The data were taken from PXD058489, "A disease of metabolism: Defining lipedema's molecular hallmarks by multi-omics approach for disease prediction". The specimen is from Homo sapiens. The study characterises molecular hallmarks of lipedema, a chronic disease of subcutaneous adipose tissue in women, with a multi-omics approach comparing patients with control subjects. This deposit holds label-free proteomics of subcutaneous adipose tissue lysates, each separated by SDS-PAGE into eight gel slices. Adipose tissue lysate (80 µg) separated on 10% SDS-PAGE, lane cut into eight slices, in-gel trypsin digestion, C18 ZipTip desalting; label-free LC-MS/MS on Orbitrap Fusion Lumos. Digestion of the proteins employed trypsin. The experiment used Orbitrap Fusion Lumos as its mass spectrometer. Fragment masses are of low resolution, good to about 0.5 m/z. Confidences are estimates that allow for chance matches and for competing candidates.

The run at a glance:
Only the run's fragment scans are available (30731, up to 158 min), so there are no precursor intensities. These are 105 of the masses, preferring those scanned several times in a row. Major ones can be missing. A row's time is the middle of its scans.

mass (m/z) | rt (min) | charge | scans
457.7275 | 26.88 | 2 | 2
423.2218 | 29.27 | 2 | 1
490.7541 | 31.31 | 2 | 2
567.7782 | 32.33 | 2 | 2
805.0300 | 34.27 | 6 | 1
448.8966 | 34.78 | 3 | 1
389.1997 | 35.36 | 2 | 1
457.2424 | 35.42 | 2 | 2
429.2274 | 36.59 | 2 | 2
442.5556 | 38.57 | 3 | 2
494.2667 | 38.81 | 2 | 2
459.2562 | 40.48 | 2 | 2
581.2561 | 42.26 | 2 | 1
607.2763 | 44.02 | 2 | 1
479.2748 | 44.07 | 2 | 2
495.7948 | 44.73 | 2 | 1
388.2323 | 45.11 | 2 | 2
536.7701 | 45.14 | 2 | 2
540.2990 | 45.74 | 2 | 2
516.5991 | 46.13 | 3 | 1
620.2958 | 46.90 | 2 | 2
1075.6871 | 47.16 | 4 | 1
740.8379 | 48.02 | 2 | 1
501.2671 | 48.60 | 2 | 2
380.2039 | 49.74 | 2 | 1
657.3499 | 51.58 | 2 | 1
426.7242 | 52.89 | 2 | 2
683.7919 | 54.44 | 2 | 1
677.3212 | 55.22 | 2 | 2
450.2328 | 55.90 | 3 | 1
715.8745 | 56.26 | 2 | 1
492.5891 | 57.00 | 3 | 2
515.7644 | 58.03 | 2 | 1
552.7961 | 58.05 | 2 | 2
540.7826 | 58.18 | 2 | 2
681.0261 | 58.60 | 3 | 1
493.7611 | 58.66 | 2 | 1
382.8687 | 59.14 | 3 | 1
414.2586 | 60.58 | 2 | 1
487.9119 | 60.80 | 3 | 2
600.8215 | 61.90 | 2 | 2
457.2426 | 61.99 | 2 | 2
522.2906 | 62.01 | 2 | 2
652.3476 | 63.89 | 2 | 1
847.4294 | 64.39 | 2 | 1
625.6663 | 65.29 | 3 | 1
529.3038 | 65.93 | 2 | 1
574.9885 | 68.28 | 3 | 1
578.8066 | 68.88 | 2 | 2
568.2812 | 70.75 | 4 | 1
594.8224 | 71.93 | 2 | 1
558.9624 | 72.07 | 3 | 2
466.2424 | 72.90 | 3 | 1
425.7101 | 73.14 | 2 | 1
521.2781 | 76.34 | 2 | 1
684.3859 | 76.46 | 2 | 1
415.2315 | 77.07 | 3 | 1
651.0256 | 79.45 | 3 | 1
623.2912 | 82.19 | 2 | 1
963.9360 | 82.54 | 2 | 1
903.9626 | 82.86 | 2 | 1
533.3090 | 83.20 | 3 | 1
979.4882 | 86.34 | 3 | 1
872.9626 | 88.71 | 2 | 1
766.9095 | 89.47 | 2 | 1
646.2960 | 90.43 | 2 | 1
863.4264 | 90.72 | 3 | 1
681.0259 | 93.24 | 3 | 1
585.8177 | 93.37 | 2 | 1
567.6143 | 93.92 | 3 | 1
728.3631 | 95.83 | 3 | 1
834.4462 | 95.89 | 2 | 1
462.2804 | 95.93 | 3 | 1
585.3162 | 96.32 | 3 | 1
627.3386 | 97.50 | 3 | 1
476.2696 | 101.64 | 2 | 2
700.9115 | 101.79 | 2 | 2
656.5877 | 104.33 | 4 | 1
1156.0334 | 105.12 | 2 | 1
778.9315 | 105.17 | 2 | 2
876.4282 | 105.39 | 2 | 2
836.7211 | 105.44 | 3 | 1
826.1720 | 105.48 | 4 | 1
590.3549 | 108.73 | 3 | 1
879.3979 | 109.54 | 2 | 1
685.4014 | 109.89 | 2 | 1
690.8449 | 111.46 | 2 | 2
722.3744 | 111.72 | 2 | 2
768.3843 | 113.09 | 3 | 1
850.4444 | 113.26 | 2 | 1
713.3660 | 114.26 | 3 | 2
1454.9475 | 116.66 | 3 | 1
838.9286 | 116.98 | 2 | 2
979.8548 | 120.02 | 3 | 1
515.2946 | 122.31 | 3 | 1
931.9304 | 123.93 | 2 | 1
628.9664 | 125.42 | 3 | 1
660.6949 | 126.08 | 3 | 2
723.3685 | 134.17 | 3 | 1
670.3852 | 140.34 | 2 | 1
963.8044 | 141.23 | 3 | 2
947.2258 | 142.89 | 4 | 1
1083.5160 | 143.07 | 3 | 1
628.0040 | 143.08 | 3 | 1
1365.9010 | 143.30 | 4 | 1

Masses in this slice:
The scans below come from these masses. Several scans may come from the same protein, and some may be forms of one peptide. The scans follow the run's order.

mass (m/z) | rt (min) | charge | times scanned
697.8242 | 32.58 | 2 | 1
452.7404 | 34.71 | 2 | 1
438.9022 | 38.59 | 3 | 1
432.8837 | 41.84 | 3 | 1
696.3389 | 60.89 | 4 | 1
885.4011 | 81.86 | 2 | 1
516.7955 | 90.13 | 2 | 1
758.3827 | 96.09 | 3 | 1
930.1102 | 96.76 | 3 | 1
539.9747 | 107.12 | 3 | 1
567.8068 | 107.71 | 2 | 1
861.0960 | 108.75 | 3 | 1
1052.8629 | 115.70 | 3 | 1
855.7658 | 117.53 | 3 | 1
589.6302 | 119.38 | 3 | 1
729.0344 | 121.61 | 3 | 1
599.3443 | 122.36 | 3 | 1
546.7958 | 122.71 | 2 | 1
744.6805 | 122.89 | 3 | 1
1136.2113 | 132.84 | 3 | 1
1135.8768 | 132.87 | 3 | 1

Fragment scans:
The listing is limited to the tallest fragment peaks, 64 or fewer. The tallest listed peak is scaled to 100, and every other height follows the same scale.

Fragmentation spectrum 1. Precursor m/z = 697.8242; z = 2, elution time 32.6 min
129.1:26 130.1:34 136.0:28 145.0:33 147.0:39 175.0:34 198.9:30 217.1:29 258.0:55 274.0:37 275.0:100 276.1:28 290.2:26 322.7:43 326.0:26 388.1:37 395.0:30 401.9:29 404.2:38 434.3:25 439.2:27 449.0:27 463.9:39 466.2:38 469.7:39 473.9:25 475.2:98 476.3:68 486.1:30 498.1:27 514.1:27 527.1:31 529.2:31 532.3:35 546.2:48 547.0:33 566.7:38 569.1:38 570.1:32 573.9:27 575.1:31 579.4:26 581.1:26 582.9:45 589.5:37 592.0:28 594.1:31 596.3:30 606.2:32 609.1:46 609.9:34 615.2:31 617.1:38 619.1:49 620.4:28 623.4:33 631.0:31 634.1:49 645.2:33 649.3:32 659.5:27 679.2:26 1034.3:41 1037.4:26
Peak labels:
| m/z | ion |
|---|---|
| 147.0 | y1 |
| 275.0 | y2 |
| 404.2 | y3 |
| 532.3 | y4 |
| 619.1 | y5 |
| 1034.3 | y9 |
| 145.0 | b2 |
| 274.0 | b3 |
| 514.1 | y4-H2O |
Best match: SGESSSQLSQEQK - almost certain, 99%
From: Protein phosphatase 1 regulatory subunit 21 (PPP1R21, Q6ZMI0)

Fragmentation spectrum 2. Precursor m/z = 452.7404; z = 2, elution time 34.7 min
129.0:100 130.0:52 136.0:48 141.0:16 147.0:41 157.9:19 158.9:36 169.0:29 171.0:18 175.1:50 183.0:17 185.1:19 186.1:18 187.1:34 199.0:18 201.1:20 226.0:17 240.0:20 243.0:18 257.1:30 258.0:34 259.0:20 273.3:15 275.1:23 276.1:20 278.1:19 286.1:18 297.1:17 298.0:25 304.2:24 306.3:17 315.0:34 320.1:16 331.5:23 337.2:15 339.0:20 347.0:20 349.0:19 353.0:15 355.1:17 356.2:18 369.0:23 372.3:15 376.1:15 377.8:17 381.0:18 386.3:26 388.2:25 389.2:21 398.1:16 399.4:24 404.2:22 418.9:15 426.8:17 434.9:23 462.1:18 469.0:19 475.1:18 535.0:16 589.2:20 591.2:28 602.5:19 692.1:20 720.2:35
Peak labels:
| m/z | ion |
|---|---|
| 147.0 | y1 |
| 404.2 | y3 |
| 258.0 | b2 |
| 129.0 | y1-H2O |
| 240.0 | b2-H2O |
| 369.0 | b3-NH3 |
| 386.3 | b3 or y3-H2O |
Best match: EKQDKEK - about even, 55%

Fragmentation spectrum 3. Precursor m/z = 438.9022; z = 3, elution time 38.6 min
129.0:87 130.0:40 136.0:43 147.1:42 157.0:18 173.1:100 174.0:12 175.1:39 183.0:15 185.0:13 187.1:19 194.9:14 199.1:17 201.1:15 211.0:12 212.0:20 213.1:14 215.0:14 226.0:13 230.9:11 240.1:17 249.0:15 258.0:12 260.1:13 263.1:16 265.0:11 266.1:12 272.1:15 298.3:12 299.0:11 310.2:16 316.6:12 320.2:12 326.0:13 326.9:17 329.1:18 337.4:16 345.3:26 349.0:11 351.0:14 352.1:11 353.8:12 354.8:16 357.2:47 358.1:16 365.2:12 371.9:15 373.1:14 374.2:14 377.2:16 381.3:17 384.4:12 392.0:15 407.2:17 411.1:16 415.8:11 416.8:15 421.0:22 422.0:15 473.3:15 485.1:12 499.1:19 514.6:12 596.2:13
Peak labels:
| m/z | ion |
|---|---|
| 175.1 | y1 |
| 357.2 | y7++ |
| 215.0 | b2 |
| 473.3 | b4 |
| 187.1 | a2 |
| 173.1 | y3++ or b3++ |
| 345.3 | y3 or b6++ |
Best match: LTEEESAPIGIR - about even, 40%
From: Immunoglobulin superfamily member 3 (IGSF3, O75054), if the peptide is right

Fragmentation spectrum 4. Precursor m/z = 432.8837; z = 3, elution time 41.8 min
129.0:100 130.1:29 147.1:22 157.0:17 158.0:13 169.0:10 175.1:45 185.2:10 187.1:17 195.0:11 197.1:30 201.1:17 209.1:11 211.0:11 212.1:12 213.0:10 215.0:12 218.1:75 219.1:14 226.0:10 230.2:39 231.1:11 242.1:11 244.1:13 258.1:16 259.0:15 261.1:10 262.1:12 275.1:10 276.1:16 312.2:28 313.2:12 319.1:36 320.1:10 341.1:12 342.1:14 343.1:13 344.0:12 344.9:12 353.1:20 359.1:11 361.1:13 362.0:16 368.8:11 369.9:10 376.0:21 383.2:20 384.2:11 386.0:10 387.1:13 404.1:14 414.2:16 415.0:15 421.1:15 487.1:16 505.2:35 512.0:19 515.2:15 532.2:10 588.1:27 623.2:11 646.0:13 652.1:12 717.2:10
Peak labels:
| m/z | ion |
|---|---|
| 175.1 | y1 |
| 262.1 | y2 |
| 505.2 | y4 |
| 383.2 | y6++ |
| 129.0 | b2++ |
| 404.1 | b3 |
| 532.2 | b4 |
Best match: KQFQLM[+15.9949]ENSR - highly likely, 90%
From: PALM2-AKAP2 fusion protein (PALM2AKAP2, Q9Y2D5)

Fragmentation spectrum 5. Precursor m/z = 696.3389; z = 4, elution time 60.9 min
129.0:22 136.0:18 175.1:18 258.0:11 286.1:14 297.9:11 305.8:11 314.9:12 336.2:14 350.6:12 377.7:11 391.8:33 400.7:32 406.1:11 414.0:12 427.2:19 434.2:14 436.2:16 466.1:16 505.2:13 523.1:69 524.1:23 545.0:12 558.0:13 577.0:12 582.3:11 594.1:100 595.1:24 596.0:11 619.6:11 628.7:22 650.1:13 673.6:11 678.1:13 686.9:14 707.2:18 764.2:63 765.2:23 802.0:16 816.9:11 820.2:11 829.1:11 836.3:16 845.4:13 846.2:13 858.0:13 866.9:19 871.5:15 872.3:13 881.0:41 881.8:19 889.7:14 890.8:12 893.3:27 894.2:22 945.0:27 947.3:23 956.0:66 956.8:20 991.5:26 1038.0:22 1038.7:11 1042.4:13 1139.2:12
Peak labels:
| m/z | ion |
|---|---|
| 175.1 | y1 |
| 466.1 | y3 |
| 523.1 | y4 |
| 594.1 | y5 |
| 707.2 | y6 |
| 764.2 | y7 |
| 893.3 | y8 |
| 956.0 | y17++ |
| 991.5 | y18++ |
| 1042.4 | y19++ |
| 1139.2 | y21++ |
| 129.0 | b2 |
| 434.2 | b5 |
| 400.7 | b9++ |
| 436.2 | b10++ |
| 628.7 | b13++ |
| 802.0 | b16++ |
| 845.4 | b17++ |
| 881.0 | b18++ |
| 945.0 | b19++ |
| 1038.0 | b21++ |
| 836.3 | b17-H2O++ |
| 406.1 | a5 |
| 505.2 | b6 or y4-H2O |
| 136.0 | Y immonium |
| 524.1 | y4 isotope |
| 595.1 | y5 isotope |
| 765.2 | y7 isotope |
Best match: AGPAHAGHTAPMRPSYSAQEGLAGYQR as its M+1 isotope - highly likely, 90%
From: Tensin-1 (TNS1, Q9HBL0)

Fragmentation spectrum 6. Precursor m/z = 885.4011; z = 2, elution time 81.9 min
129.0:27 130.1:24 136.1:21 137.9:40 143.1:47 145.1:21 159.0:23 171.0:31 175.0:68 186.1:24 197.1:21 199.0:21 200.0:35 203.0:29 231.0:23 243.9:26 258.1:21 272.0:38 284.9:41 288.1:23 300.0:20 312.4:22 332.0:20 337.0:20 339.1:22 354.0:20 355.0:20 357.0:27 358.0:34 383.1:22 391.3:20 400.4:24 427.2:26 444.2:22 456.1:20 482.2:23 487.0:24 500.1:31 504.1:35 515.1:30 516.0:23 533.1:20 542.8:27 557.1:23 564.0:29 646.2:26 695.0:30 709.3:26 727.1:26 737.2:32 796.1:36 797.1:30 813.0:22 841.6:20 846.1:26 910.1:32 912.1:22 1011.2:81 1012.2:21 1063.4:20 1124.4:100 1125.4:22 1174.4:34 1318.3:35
Peak labels:
| m/z | ion |
|---|---|
| 504.1 | y4 |
| 796.1 | y6 |
| 910.1 | y7 |
| 1011.2 | y8 |
| 1124.4 | y9 |
| 203.0 | b2 |
| 533.1 | b5 |
| 646.2 | b6 |
| 487.0 | y4-NH3 |
| 272.0 | b3-H2O |
| 515.1 | b5-H2O |
| 175.0 | y1 or a2 |
| 136.1 | Y immonium |
| 1012.2 | y8 isotope |
| 1125.4 | y9 isotope |
Best match: SDSENILTNYENQSR - almost certain, 99%
From: Dystonin (DST, Q03001)

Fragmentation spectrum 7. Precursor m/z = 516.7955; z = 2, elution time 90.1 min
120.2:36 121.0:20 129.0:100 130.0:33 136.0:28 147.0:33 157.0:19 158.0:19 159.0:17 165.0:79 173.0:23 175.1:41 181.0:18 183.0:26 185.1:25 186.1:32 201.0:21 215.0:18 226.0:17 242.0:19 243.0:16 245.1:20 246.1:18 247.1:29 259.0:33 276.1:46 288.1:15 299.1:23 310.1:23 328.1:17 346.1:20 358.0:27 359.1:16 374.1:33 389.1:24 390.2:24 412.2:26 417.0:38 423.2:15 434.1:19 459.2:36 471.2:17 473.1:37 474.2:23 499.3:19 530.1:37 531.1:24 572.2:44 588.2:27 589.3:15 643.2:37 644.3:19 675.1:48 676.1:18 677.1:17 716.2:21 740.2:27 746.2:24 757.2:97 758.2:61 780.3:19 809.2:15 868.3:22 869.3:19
Peak labels:
| m/z | ion |
|---|---|
| 175.1 | y1 |
| 389.1 | y3 |
| 434.1 | b4 |
| 157.0 | y1-H2O |
| 158.0 | y1-NH3 |
| 259.0 | b2-NH3 or y2-NH3 |
| 276.1 | y2 or b2 |
| 757.2 | y7 or b7 |
Best match: FQASLPLTR - highly likely, 95%
From: Cilia- and flagella-associated protein 184 (CFAP184, Q2M329)

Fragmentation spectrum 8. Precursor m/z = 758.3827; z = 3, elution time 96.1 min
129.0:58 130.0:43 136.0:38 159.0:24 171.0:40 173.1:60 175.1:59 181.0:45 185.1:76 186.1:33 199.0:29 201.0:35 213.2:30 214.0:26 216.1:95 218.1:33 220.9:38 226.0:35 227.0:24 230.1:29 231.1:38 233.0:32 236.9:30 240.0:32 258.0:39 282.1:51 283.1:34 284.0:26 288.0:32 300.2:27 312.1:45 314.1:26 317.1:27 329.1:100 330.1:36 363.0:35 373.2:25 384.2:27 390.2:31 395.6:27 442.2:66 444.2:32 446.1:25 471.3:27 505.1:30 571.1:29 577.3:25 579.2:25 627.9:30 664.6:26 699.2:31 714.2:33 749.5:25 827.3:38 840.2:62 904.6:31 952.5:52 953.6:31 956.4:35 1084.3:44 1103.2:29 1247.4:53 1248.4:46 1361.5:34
Peak labels:
| m/z | ion |
|---|---|
| 175.1 | y1 |
| 329.1 | y3 |
| 442.2 | y4 |
| 571.1 | y5 |
| 699.2 | y6 |
| 827.3 | y7 |
| 956.4 | y8 |
| 749.5 | y12++ |
| 216.1 | b2 |
| 317.1 | b3 |
| 159.0 | b3++ |
| 199.0 | b2-NH3 |
| 446.1 | b4-H2O |
| 136.0 | Y immonium |
Best match: SQTFNVVHLYQEQQELPGR - almost certain, 99%
From: Butyrophilin-like protein 9 (BTNL9, Q6UXG8)

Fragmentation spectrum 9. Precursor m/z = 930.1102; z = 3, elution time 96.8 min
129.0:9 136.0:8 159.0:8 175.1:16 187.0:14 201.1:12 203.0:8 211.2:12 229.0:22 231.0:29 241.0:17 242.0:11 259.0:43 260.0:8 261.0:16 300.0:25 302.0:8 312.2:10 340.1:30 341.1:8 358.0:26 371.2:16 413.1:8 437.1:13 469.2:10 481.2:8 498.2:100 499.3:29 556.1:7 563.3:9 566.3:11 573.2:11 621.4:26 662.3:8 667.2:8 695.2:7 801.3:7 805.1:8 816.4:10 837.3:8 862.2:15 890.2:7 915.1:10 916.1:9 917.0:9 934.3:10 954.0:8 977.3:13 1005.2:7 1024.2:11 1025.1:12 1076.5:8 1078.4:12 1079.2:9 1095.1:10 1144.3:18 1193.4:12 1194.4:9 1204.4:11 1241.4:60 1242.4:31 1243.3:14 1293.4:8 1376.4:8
Peak labels:
| m/z | ion |
|---|---|
| 175.1 | y1 |
| 498.2 | y4 |
| 801.3 | y7 |
| 1293.4 | y11 |
| 413.1 | b7++ |
| 563.3 | b10++ |
| 695.2 | b6-NH3 |
| 136.0 | Y immonium |
| 499.3 | y4 isotope |
Best match: IQGM[+15.9949]EHLENGPSVSVDYN[+0.9840]TSDPLIR - less likely, 30%; IQGM[+15.9949]EHLEN[+0.9840]GPSVSVDYNTSDPLIR - less likely, 25%
From: Tensin-1 (TNS1, Q9HBL0), if the peptide is right

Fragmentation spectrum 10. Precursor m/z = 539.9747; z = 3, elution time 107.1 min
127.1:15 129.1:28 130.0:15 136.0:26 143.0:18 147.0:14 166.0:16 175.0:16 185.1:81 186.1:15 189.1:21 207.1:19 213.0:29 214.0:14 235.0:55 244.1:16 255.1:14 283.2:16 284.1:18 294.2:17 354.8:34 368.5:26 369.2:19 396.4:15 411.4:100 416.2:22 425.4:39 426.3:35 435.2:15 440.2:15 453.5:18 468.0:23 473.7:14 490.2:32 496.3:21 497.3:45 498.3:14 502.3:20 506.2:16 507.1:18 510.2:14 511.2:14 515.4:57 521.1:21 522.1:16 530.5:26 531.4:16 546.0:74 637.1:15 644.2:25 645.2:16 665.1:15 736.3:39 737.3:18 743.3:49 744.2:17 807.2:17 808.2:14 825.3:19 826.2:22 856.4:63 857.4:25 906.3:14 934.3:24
Peak labels:
| m/z | ion |
|---|---|
| 175.0 | y1 |
| 354.8 | y5++ |
| 369.2 | b4 or b8++ |
| 490.2 | y8++ or b11++ |
| 136.0 | Y immonium |
Best match: SLPAPLGTIGAWLYR as its M+3 isotope - less likely, 30%; PSVIGGLQRGRSPHR as its M+1 isotope - less likely, 10%
From: Nesprin-1 (SYNE1, Q8NF91), if the peptide is right

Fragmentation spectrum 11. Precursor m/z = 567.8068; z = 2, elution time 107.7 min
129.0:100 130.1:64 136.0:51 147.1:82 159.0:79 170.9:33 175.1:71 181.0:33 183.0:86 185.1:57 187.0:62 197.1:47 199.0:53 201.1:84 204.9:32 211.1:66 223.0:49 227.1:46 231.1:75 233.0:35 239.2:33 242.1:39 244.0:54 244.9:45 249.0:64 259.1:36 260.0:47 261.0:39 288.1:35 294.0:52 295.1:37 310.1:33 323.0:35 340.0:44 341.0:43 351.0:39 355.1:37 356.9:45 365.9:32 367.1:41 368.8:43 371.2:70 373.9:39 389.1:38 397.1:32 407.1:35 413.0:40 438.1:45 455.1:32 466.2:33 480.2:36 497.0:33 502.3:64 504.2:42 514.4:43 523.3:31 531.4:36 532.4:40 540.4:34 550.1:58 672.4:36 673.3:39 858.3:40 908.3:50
Peak labels:
| m/z | ion |
|---|---|
| 147.1 | y1 |
| 260.0 | y2 |
| 389.1 | y3 |
| 502.3 | y4 |
| 672.4 | y6 |
| 858.3 | y8 |
| 249.0 | a2 |
Best match: EFDAGIIELK - highly likely, 90%
From: Nesprin-1 (SYNE1, Q8NF91)

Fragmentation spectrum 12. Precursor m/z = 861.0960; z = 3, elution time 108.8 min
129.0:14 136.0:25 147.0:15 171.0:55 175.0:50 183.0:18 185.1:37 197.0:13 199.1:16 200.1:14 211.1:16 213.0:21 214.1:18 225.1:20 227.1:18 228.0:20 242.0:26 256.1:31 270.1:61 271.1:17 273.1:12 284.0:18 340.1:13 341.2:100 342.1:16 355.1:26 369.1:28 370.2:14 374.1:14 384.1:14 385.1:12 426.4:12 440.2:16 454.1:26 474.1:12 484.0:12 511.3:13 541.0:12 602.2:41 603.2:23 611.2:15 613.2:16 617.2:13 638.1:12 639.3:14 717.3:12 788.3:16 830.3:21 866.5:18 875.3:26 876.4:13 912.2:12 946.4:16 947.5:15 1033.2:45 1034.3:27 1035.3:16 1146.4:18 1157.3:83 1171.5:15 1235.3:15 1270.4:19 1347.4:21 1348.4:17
Peak labels:
| m/z | ion |
|---|---|
| 175.0 | y1 |
| 474.1 | y4 |
| 602.2 | y5 |
| 717.3 | y6 |
| 788.3 | y7 |
| 875.3 | y8 |
| 946.4 | y9 |
| 1033.2 | y10 |
| 1347.4 | y13 |
| 171.0 | b2 |
| 270.1 | b3 |
| 369.1 | b4 |
| 185.1 | b4++ |
| 1146.4 | b22++ |
| 242.0 | a3 |
| 341.2 | a4 |
| 136.0 | Y immonium |
| 876.4 | y8 isotope |
| 1034.3 | y10 isotope |
| 1348.4 | y13 isotope |
Best match: IGVVISSYMHFTNVSASADQALDR - more likely than not, 80%; IGVVIAAYM[+15.9949]HYSNISASADQALDR - less likely, 5%

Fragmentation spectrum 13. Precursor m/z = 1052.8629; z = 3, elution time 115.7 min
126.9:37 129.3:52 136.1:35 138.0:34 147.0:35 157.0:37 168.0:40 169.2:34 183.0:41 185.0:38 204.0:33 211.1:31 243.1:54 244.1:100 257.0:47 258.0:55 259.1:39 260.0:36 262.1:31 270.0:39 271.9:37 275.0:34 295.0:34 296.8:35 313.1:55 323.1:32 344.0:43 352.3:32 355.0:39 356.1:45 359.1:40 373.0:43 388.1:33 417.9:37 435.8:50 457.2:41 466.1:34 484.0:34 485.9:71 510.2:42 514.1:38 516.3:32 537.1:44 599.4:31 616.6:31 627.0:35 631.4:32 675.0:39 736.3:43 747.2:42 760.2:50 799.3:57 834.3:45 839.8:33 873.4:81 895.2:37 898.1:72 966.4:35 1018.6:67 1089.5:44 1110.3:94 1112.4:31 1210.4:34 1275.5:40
Peak labels:
| m/z | ion |
|---|---|
| 147.0 | y1 |
| 275.0 | y2 |
| 388.1 | y3 |
| 516.3 | y4 |
| 631.4 | y5 |
| 760.2 | y6 |
| 873.4 | y7 |
| 799.3 | b7 |
| 257.0 | y2-H2O |
Best match: VNSLTHM[+15.9949]VVIVDENSGESATAILEDQLQK - highly likely, 90%
From: Utrophin (UTRN, P46939)

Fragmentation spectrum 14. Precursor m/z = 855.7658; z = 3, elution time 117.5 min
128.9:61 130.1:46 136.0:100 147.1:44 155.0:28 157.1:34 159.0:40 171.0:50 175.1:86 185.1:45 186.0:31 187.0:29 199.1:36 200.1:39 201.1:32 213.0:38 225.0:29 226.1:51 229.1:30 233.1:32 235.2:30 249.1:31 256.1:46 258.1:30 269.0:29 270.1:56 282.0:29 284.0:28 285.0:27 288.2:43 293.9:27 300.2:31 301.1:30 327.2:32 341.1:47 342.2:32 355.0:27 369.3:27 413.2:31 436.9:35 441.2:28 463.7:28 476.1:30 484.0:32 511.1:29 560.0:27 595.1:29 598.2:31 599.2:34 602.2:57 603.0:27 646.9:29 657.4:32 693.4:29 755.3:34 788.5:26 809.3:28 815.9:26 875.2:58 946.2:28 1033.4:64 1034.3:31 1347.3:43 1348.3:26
Peak labels:
| m/z | ion |
|---|---|
| 175.1 | y1 |
| 602.2 | y5 |
| 788.5 | y7 |
| 875.2 | y8 |
| 946.2 | y9 |
| 1033.4 | y10 |
| 171.0 | b2 |
| 270.1 | b3 |
| 369.3 | b4 |
| 157.1 | y1-H2O |
| 815.9 | y15-NH3++ or y15-H2O++ |
| 136.0 | Y immonium |
| 603.0 | y5 isotope |
| 1034.3 | y10 isotope |
Best match: IGVVIAAYMHYSNISASADQALDR - highly likely, 90%
From: Tensin-1 (TNS1, Q9HBL0)

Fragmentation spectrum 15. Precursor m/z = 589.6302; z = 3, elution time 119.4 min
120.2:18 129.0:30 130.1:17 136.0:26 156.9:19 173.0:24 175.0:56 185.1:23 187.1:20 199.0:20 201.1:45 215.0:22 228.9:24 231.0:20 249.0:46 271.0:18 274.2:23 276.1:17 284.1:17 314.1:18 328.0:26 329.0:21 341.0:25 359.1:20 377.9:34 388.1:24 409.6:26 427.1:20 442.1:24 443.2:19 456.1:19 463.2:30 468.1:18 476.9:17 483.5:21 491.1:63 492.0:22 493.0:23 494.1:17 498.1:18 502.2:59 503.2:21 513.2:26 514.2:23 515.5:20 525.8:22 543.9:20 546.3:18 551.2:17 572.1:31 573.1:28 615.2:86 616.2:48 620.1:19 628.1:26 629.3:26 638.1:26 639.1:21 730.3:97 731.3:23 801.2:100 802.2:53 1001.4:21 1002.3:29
Peak labels:
| m/z | ion |
|---|---|
| 175.0 | y1 |
| 274.2 | y2 |
| 388.1 | y3 |
| 502.2 | y4 |
| 615.2 | y5 |
| 730.3 | y6 |
| 801.2 | y7 |
| 1001.4 | y9 |
| 249.0 | b2 |
| 377.9 | b3 |
| 491.1 | b4 |
| 638.1 | b5 |
| 427.1 | b7++ |
| 156.9 | y1-H2O |
| 231.0 | b2-H2O |
| 620.1 | b5-H2O |
| 492.0 | b4 isotope |
| 503.2 | y4 isotope |
| 731.3 | y6 isotope |
| 802.2 | y7 isotope |
Best match: M[+15.9949]TELFQSLADLNNVR - almost certain, 99%
From: Utrophin (UTRN, P46939)

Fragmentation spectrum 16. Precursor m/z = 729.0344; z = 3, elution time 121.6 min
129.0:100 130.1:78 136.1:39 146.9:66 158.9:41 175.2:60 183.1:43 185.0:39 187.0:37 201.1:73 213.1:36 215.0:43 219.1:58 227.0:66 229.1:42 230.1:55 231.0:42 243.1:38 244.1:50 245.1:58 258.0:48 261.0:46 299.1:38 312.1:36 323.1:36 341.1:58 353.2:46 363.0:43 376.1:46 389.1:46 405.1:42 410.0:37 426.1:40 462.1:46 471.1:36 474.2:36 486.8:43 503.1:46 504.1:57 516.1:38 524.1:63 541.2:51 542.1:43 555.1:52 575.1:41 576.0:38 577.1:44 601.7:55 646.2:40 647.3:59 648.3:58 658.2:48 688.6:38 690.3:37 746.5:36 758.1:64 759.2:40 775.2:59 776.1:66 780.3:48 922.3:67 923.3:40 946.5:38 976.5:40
Peak labels:
| m/z | ion |
|---|---|
| 146.9 | y1 |
| 261.0 | y2 |
| 389.1 | y3 |
| 575.1 | y5 |
| 775.2 | y7 |
Best match: ENENSMVPQGAPVGSLSVKNK - more likely than not, 80%; KIEFEQFLPM[+15.9949]MQAISNNK as its M+1 isotope - less likely, 10%
From: Dystonin (DST, Q03001), if the peptide is right

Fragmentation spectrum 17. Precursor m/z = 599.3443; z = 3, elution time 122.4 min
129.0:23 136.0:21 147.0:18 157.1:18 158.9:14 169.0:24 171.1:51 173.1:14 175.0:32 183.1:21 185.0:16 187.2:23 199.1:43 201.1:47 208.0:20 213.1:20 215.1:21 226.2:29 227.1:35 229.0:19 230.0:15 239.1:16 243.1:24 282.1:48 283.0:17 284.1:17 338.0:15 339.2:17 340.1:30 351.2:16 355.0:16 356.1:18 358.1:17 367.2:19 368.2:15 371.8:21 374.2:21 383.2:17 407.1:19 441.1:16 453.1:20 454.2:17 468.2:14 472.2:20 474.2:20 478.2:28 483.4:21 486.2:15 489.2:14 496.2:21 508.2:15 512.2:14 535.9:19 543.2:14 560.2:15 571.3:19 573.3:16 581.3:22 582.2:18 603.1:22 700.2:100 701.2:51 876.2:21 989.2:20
Peak labels:
| m/z | ion |
|---|---|
| 175.0 | y1 |
| 201.1 | y3++ |
| 282.1 | y4++ |
| 157.1 | y1-H2O |
| 383.2 | y3-NH3 |
| 226.2 | a2 |
| 136.0 | Y immonium |
Best match: RPVLVLQNEALYPQR - more likely than not, 65%; VVPALITLSSDPEISVR - less likely, 10%
From: Grainyhead-like protein 1 homolog (GRHL1, Q9NZI5), if the peptide is right

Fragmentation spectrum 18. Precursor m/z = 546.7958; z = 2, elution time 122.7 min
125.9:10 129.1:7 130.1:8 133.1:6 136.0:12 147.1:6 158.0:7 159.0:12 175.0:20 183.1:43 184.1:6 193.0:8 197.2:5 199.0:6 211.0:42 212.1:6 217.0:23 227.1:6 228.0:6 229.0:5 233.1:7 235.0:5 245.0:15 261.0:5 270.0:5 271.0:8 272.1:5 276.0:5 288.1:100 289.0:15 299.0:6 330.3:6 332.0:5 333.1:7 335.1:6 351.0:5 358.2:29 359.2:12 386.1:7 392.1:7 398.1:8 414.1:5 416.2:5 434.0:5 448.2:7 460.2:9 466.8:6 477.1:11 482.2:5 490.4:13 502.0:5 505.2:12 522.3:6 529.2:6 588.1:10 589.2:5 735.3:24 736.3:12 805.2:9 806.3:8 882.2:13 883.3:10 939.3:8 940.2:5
Peak labels:
| m/z | ion |
|---|---|
| 175.0 | y1 |
| 288.1 | y2 |
| 460.2 | y4 |
| 588.1 | y5 |
| 735.3 | y6 |
| 358.2 | b3 |
| 505.2 | b4 |
| 805.2 | b7 |
| 158.0 | y1-NH3 |
| 270.0 | y2-H2O |
| 271.0 | y2-NH3 |
| 589.2 | y5 isotope |
| 736.3 | y6 isotope |
Best match: NKDM[+15.9949]KTAIR - almost certain, 99%
From: Olfactory receptor 4F17 (OR4F17, Q8NGA8) (or a close relative)

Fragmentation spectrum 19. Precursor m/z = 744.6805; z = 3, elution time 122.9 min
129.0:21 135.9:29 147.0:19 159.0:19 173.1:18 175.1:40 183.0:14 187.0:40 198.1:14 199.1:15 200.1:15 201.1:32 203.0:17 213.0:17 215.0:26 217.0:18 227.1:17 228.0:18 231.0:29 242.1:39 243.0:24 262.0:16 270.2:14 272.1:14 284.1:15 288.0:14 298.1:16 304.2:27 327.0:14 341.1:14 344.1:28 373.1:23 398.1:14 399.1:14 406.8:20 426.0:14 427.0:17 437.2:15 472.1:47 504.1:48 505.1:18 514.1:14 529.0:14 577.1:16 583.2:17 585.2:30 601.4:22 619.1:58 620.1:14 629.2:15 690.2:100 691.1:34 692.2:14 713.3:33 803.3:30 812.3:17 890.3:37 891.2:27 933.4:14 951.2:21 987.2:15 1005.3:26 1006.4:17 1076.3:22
Peak labels:
| m/z | ion |
|---|---|
| 175.1 | y1 |
| 304.2 | y2 |
| 217.0 | y3++ |
| 504.1 | y4 |
| 619.1 | y5 |
| 690.2 | y6 |
| 803.3 | y7 |
| 890.3 | y8 |
| 1005.3 | y9 |
| 1076.3 | y10 |
| 231.0 | b2 |
| 344.1 | b3 |
| 472.1 | b4 |
| 585.2 | b5 |
| 713.3 | b6 |
| 812.3 | b7 |
| 327.0 | b3-NH3 |
| 203.0 | a2 |
| 505.1 | y4 isotope |
| 620.1 | y5 isotope |
| 691.1 | y6 isotope |
| 891.2 | y8 isotope |
| 1006.4 | y9 isotope |
Best match: N[+0.9840]DLQLQVQSEADSLADAEER - highly likely, 95%
From: Myosin-8 (MYH8, P13535)

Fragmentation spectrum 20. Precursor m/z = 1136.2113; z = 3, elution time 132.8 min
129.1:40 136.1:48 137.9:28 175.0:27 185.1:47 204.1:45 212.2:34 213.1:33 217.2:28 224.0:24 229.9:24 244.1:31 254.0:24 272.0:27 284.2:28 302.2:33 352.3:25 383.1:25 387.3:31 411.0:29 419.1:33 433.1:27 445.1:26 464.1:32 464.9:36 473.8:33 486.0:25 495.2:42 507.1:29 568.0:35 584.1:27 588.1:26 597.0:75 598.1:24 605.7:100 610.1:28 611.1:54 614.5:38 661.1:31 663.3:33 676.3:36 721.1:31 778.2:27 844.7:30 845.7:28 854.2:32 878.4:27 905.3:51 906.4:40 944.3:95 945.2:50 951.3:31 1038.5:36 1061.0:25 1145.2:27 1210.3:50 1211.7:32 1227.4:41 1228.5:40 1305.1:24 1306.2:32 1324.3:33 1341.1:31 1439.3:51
Peak labels:
| m/z | ion |
|---|---|
| 175.0 | y1 |
| 661.1 | y5 |
| 944.3 | y8 |
| 1227.4 | y11 |
| 229.9 | b2 |
| 464.1 | b4 |
| 611.1 | b5 |
| 854.2 | b7 |
| 878.4 | b16++ |
| 272.0 | y2-H2O |
| 614.5 | b11++ or y11++ |
| 945.2 | y8 isotope |
| 1228.5 | y11 isotope |
Best match: DNPHFENGETSIVISDVLPGGPADGLLQENDR as its M+1 isotope - more likely than not, 80%
From: Tight junction protein 2 (TJP2, Q9UDY2), if the peptide is right

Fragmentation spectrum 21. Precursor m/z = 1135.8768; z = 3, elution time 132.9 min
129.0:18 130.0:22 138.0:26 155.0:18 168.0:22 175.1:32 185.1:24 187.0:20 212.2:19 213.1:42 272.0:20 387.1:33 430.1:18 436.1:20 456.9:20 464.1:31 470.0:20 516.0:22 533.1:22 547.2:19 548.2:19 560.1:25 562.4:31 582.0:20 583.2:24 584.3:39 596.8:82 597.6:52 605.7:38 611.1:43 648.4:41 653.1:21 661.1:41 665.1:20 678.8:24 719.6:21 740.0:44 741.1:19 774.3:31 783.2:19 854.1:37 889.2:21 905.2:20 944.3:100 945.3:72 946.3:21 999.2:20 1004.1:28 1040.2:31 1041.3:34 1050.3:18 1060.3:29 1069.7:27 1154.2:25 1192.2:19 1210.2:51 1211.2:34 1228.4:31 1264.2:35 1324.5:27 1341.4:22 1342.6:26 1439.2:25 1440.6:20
Peak labels:
| m/z | ion |
|---|---|
| 175.1 | y1 |
| 533.1 | y4 |
| 661.1 | y5 |
| 774.3 | y6 |
| 944.3 | y8 |
| 464.1 | b4 |
| 611.1 | b5 |
| 740.0 | b6 |
| 854.1 | b7 |
| 1040.2 | b9 |
| 1228.4 | b11 |
| 1440.6 | b13 |
| 272.0 | y2-H2O |
| 516.0 | y4-NH3 |
| 436.1 | a4 |
| 583.2 | a5 |
| 1341.4 | b12 or y13 |
| 741.1 | b6 isotope |
| 945.3 | y8 isotope |
Best match: DNPHFENGETSIVISDVLPGGPADGLLQENDR - highly likely, 90%
From: Tight junction protein 2 (TJP2, Q9UDY2)

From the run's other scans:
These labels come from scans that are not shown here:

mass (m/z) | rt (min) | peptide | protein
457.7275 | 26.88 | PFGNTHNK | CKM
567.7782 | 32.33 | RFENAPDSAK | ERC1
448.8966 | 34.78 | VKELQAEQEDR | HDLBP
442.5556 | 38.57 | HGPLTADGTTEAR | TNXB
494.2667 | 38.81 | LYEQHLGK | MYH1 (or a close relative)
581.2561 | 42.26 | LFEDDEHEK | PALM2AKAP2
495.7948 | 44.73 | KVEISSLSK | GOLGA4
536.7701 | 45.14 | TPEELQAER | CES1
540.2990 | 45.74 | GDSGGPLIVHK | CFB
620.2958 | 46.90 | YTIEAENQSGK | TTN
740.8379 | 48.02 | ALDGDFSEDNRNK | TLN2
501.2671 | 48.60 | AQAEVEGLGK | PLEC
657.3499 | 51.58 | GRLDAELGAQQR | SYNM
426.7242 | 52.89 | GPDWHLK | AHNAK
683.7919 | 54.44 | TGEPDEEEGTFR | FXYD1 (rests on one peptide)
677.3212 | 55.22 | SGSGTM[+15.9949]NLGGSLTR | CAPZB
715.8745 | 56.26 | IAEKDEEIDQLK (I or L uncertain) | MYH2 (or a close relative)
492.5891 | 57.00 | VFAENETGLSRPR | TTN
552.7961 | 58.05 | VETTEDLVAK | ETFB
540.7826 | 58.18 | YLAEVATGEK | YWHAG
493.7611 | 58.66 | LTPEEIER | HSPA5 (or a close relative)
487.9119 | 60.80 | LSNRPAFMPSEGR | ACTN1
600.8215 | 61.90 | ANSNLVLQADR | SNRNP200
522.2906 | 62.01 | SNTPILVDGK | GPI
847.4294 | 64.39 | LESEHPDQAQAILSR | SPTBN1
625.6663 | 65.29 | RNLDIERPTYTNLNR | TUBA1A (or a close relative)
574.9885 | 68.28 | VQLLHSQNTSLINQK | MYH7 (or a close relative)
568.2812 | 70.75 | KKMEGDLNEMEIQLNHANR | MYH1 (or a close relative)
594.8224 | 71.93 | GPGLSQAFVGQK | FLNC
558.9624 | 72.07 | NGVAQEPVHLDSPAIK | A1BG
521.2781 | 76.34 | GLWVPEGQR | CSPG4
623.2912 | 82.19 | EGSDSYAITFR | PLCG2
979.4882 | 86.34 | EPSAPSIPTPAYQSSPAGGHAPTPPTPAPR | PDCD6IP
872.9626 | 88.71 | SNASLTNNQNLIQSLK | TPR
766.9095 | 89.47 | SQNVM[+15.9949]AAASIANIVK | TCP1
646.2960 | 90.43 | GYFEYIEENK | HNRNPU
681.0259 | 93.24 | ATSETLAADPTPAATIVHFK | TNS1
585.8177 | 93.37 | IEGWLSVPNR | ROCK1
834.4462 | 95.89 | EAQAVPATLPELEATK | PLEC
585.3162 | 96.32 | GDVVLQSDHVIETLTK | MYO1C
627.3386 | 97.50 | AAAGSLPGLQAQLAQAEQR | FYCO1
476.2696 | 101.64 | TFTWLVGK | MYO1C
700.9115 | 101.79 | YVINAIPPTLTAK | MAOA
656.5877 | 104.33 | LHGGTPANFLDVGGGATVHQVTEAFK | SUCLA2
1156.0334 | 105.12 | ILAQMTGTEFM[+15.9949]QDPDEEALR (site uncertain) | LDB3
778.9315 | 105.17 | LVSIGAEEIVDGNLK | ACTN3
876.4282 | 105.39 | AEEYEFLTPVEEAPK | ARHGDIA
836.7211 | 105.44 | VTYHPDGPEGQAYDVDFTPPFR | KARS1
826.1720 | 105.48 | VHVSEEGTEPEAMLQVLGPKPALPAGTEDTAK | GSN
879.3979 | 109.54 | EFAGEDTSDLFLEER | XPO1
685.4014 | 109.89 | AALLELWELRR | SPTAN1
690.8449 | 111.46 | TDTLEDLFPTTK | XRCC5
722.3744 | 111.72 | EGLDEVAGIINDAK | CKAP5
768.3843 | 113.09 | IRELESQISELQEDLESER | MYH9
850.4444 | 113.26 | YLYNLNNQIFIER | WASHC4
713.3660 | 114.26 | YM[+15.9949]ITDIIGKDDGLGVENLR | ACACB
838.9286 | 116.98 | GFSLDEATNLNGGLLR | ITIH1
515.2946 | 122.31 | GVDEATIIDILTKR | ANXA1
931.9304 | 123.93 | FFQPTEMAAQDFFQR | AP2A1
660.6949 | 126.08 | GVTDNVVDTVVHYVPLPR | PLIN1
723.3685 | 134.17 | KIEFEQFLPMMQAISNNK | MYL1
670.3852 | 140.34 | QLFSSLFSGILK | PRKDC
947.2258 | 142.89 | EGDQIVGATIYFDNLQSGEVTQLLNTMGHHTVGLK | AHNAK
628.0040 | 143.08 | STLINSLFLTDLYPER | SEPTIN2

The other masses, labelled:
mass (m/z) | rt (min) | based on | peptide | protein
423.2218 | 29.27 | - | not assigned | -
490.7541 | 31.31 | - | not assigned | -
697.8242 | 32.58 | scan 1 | SGESSSQLSQEQK | PPP1R21
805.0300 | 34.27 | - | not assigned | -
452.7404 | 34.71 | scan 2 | EKQDKEK (uncertain) | -
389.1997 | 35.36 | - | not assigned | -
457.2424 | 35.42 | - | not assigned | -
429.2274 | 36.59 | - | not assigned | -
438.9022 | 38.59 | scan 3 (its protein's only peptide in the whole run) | LTEEESAPIGIR (only a guess) | IGSF3, if the peptide is right (rests on one peptide)
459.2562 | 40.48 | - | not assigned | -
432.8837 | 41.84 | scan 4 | KQFQLM[+15.9949]ENSR | PALM2AKAP2
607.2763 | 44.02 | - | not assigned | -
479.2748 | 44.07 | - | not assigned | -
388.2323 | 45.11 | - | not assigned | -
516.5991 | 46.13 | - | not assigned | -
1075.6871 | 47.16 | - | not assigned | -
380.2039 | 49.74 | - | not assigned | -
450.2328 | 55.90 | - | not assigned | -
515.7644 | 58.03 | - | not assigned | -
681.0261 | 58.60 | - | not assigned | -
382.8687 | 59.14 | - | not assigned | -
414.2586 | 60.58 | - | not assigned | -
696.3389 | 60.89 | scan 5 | AGPAHAGHTAPMRPSYSAQEGLAGYQR as its M+1 isotope | TNS1
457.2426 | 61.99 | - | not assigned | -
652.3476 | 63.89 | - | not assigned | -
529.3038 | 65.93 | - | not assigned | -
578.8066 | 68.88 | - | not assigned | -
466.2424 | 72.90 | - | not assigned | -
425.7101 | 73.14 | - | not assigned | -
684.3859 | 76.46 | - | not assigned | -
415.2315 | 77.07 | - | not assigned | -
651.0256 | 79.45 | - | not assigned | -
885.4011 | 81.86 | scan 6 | SDSENILTNYENQSR | DST
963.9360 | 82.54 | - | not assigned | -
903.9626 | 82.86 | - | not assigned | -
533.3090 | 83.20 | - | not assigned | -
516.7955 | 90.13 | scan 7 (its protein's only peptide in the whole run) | FQASLPLTR | CFAP184 (rests on one peptide)
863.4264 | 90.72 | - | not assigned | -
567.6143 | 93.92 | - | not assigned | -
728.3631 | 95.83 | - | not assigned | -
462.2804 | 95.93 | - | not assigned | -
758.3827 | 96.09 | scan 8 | SQTFNVVHLYQEQQELPGR | BTNL9
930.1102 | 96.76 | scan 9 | IQGM[+15.9949]EHLENGPSVSVDYN[+0.9840]TSDPLIR (only a guess) | TNS1, if the peptide is right
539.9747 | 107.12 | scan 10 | SLPAPLGTIGAWLYR as its M+3 isotope (only a guess) | SYNE1, if the peptide is right
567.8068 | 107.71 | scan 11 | EFDAGIIELK | SYNE1
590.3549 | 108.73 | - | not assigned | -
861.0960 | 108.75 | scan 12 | IGVVISSYMHFTNVSASADQALDR (uncertain) | -
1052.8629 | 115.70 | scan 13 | VNSLTHM[+15.9949]VVIVDENSGESATAILEDQLQK | UTRN
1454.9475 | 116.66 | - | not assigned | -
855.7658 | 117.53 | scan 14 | IGVVIAAYMHYSNISASADQALDR | TNS1
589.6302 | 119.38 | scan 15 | M[+15.9949]TELFQSLADLNNVR | UTRN
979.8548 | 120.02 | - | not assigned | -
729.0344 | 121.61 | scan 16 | ENENSMVPQGAPVGSLSVKNK (uncertain) | DST, if the peptide is right
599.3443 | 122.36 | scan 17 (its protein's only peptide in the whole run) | RPVLVLQNEALYPQR (uncertain) | GRHL1, if the peptide is right (rests on one peptide)
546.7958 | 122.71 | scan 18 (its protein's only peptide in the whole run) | NKDM[+15.9949]KTAIR | OR4F17 (or a close relative) (rests on one peptide)
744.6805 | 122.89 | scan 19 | N[+0.9840]DLQLQVQSEADSLADAEER | MYH8
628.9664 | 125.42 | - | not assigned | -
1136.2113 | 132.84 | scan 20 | DNPHFENGETSIVISDVLPGGPADGLLQENDR as its M+1 isotope (uncertain) | TJP2, if the peptide is right
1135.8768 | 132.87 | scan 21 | DNPHFENGETSIVISDVLPGGPADGLLQENDR | TJP2
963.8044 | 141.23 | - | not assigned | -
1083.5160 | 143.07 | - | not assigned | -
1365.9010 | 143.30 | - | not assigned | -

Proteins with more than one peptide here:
- Scans 5 and 14: 2 peptides of Tensin-1 (TNS1, Q9HBL0). These scans cover residues 245-268 and 692-718 of its 1839 residues. Scan 9 may belong here too.
- Scans 13 and 15: 2 peptides of Utrophin (UTRN, P46939). These scans cover residues 477-505 and 2845-2859 of its 3433 residues.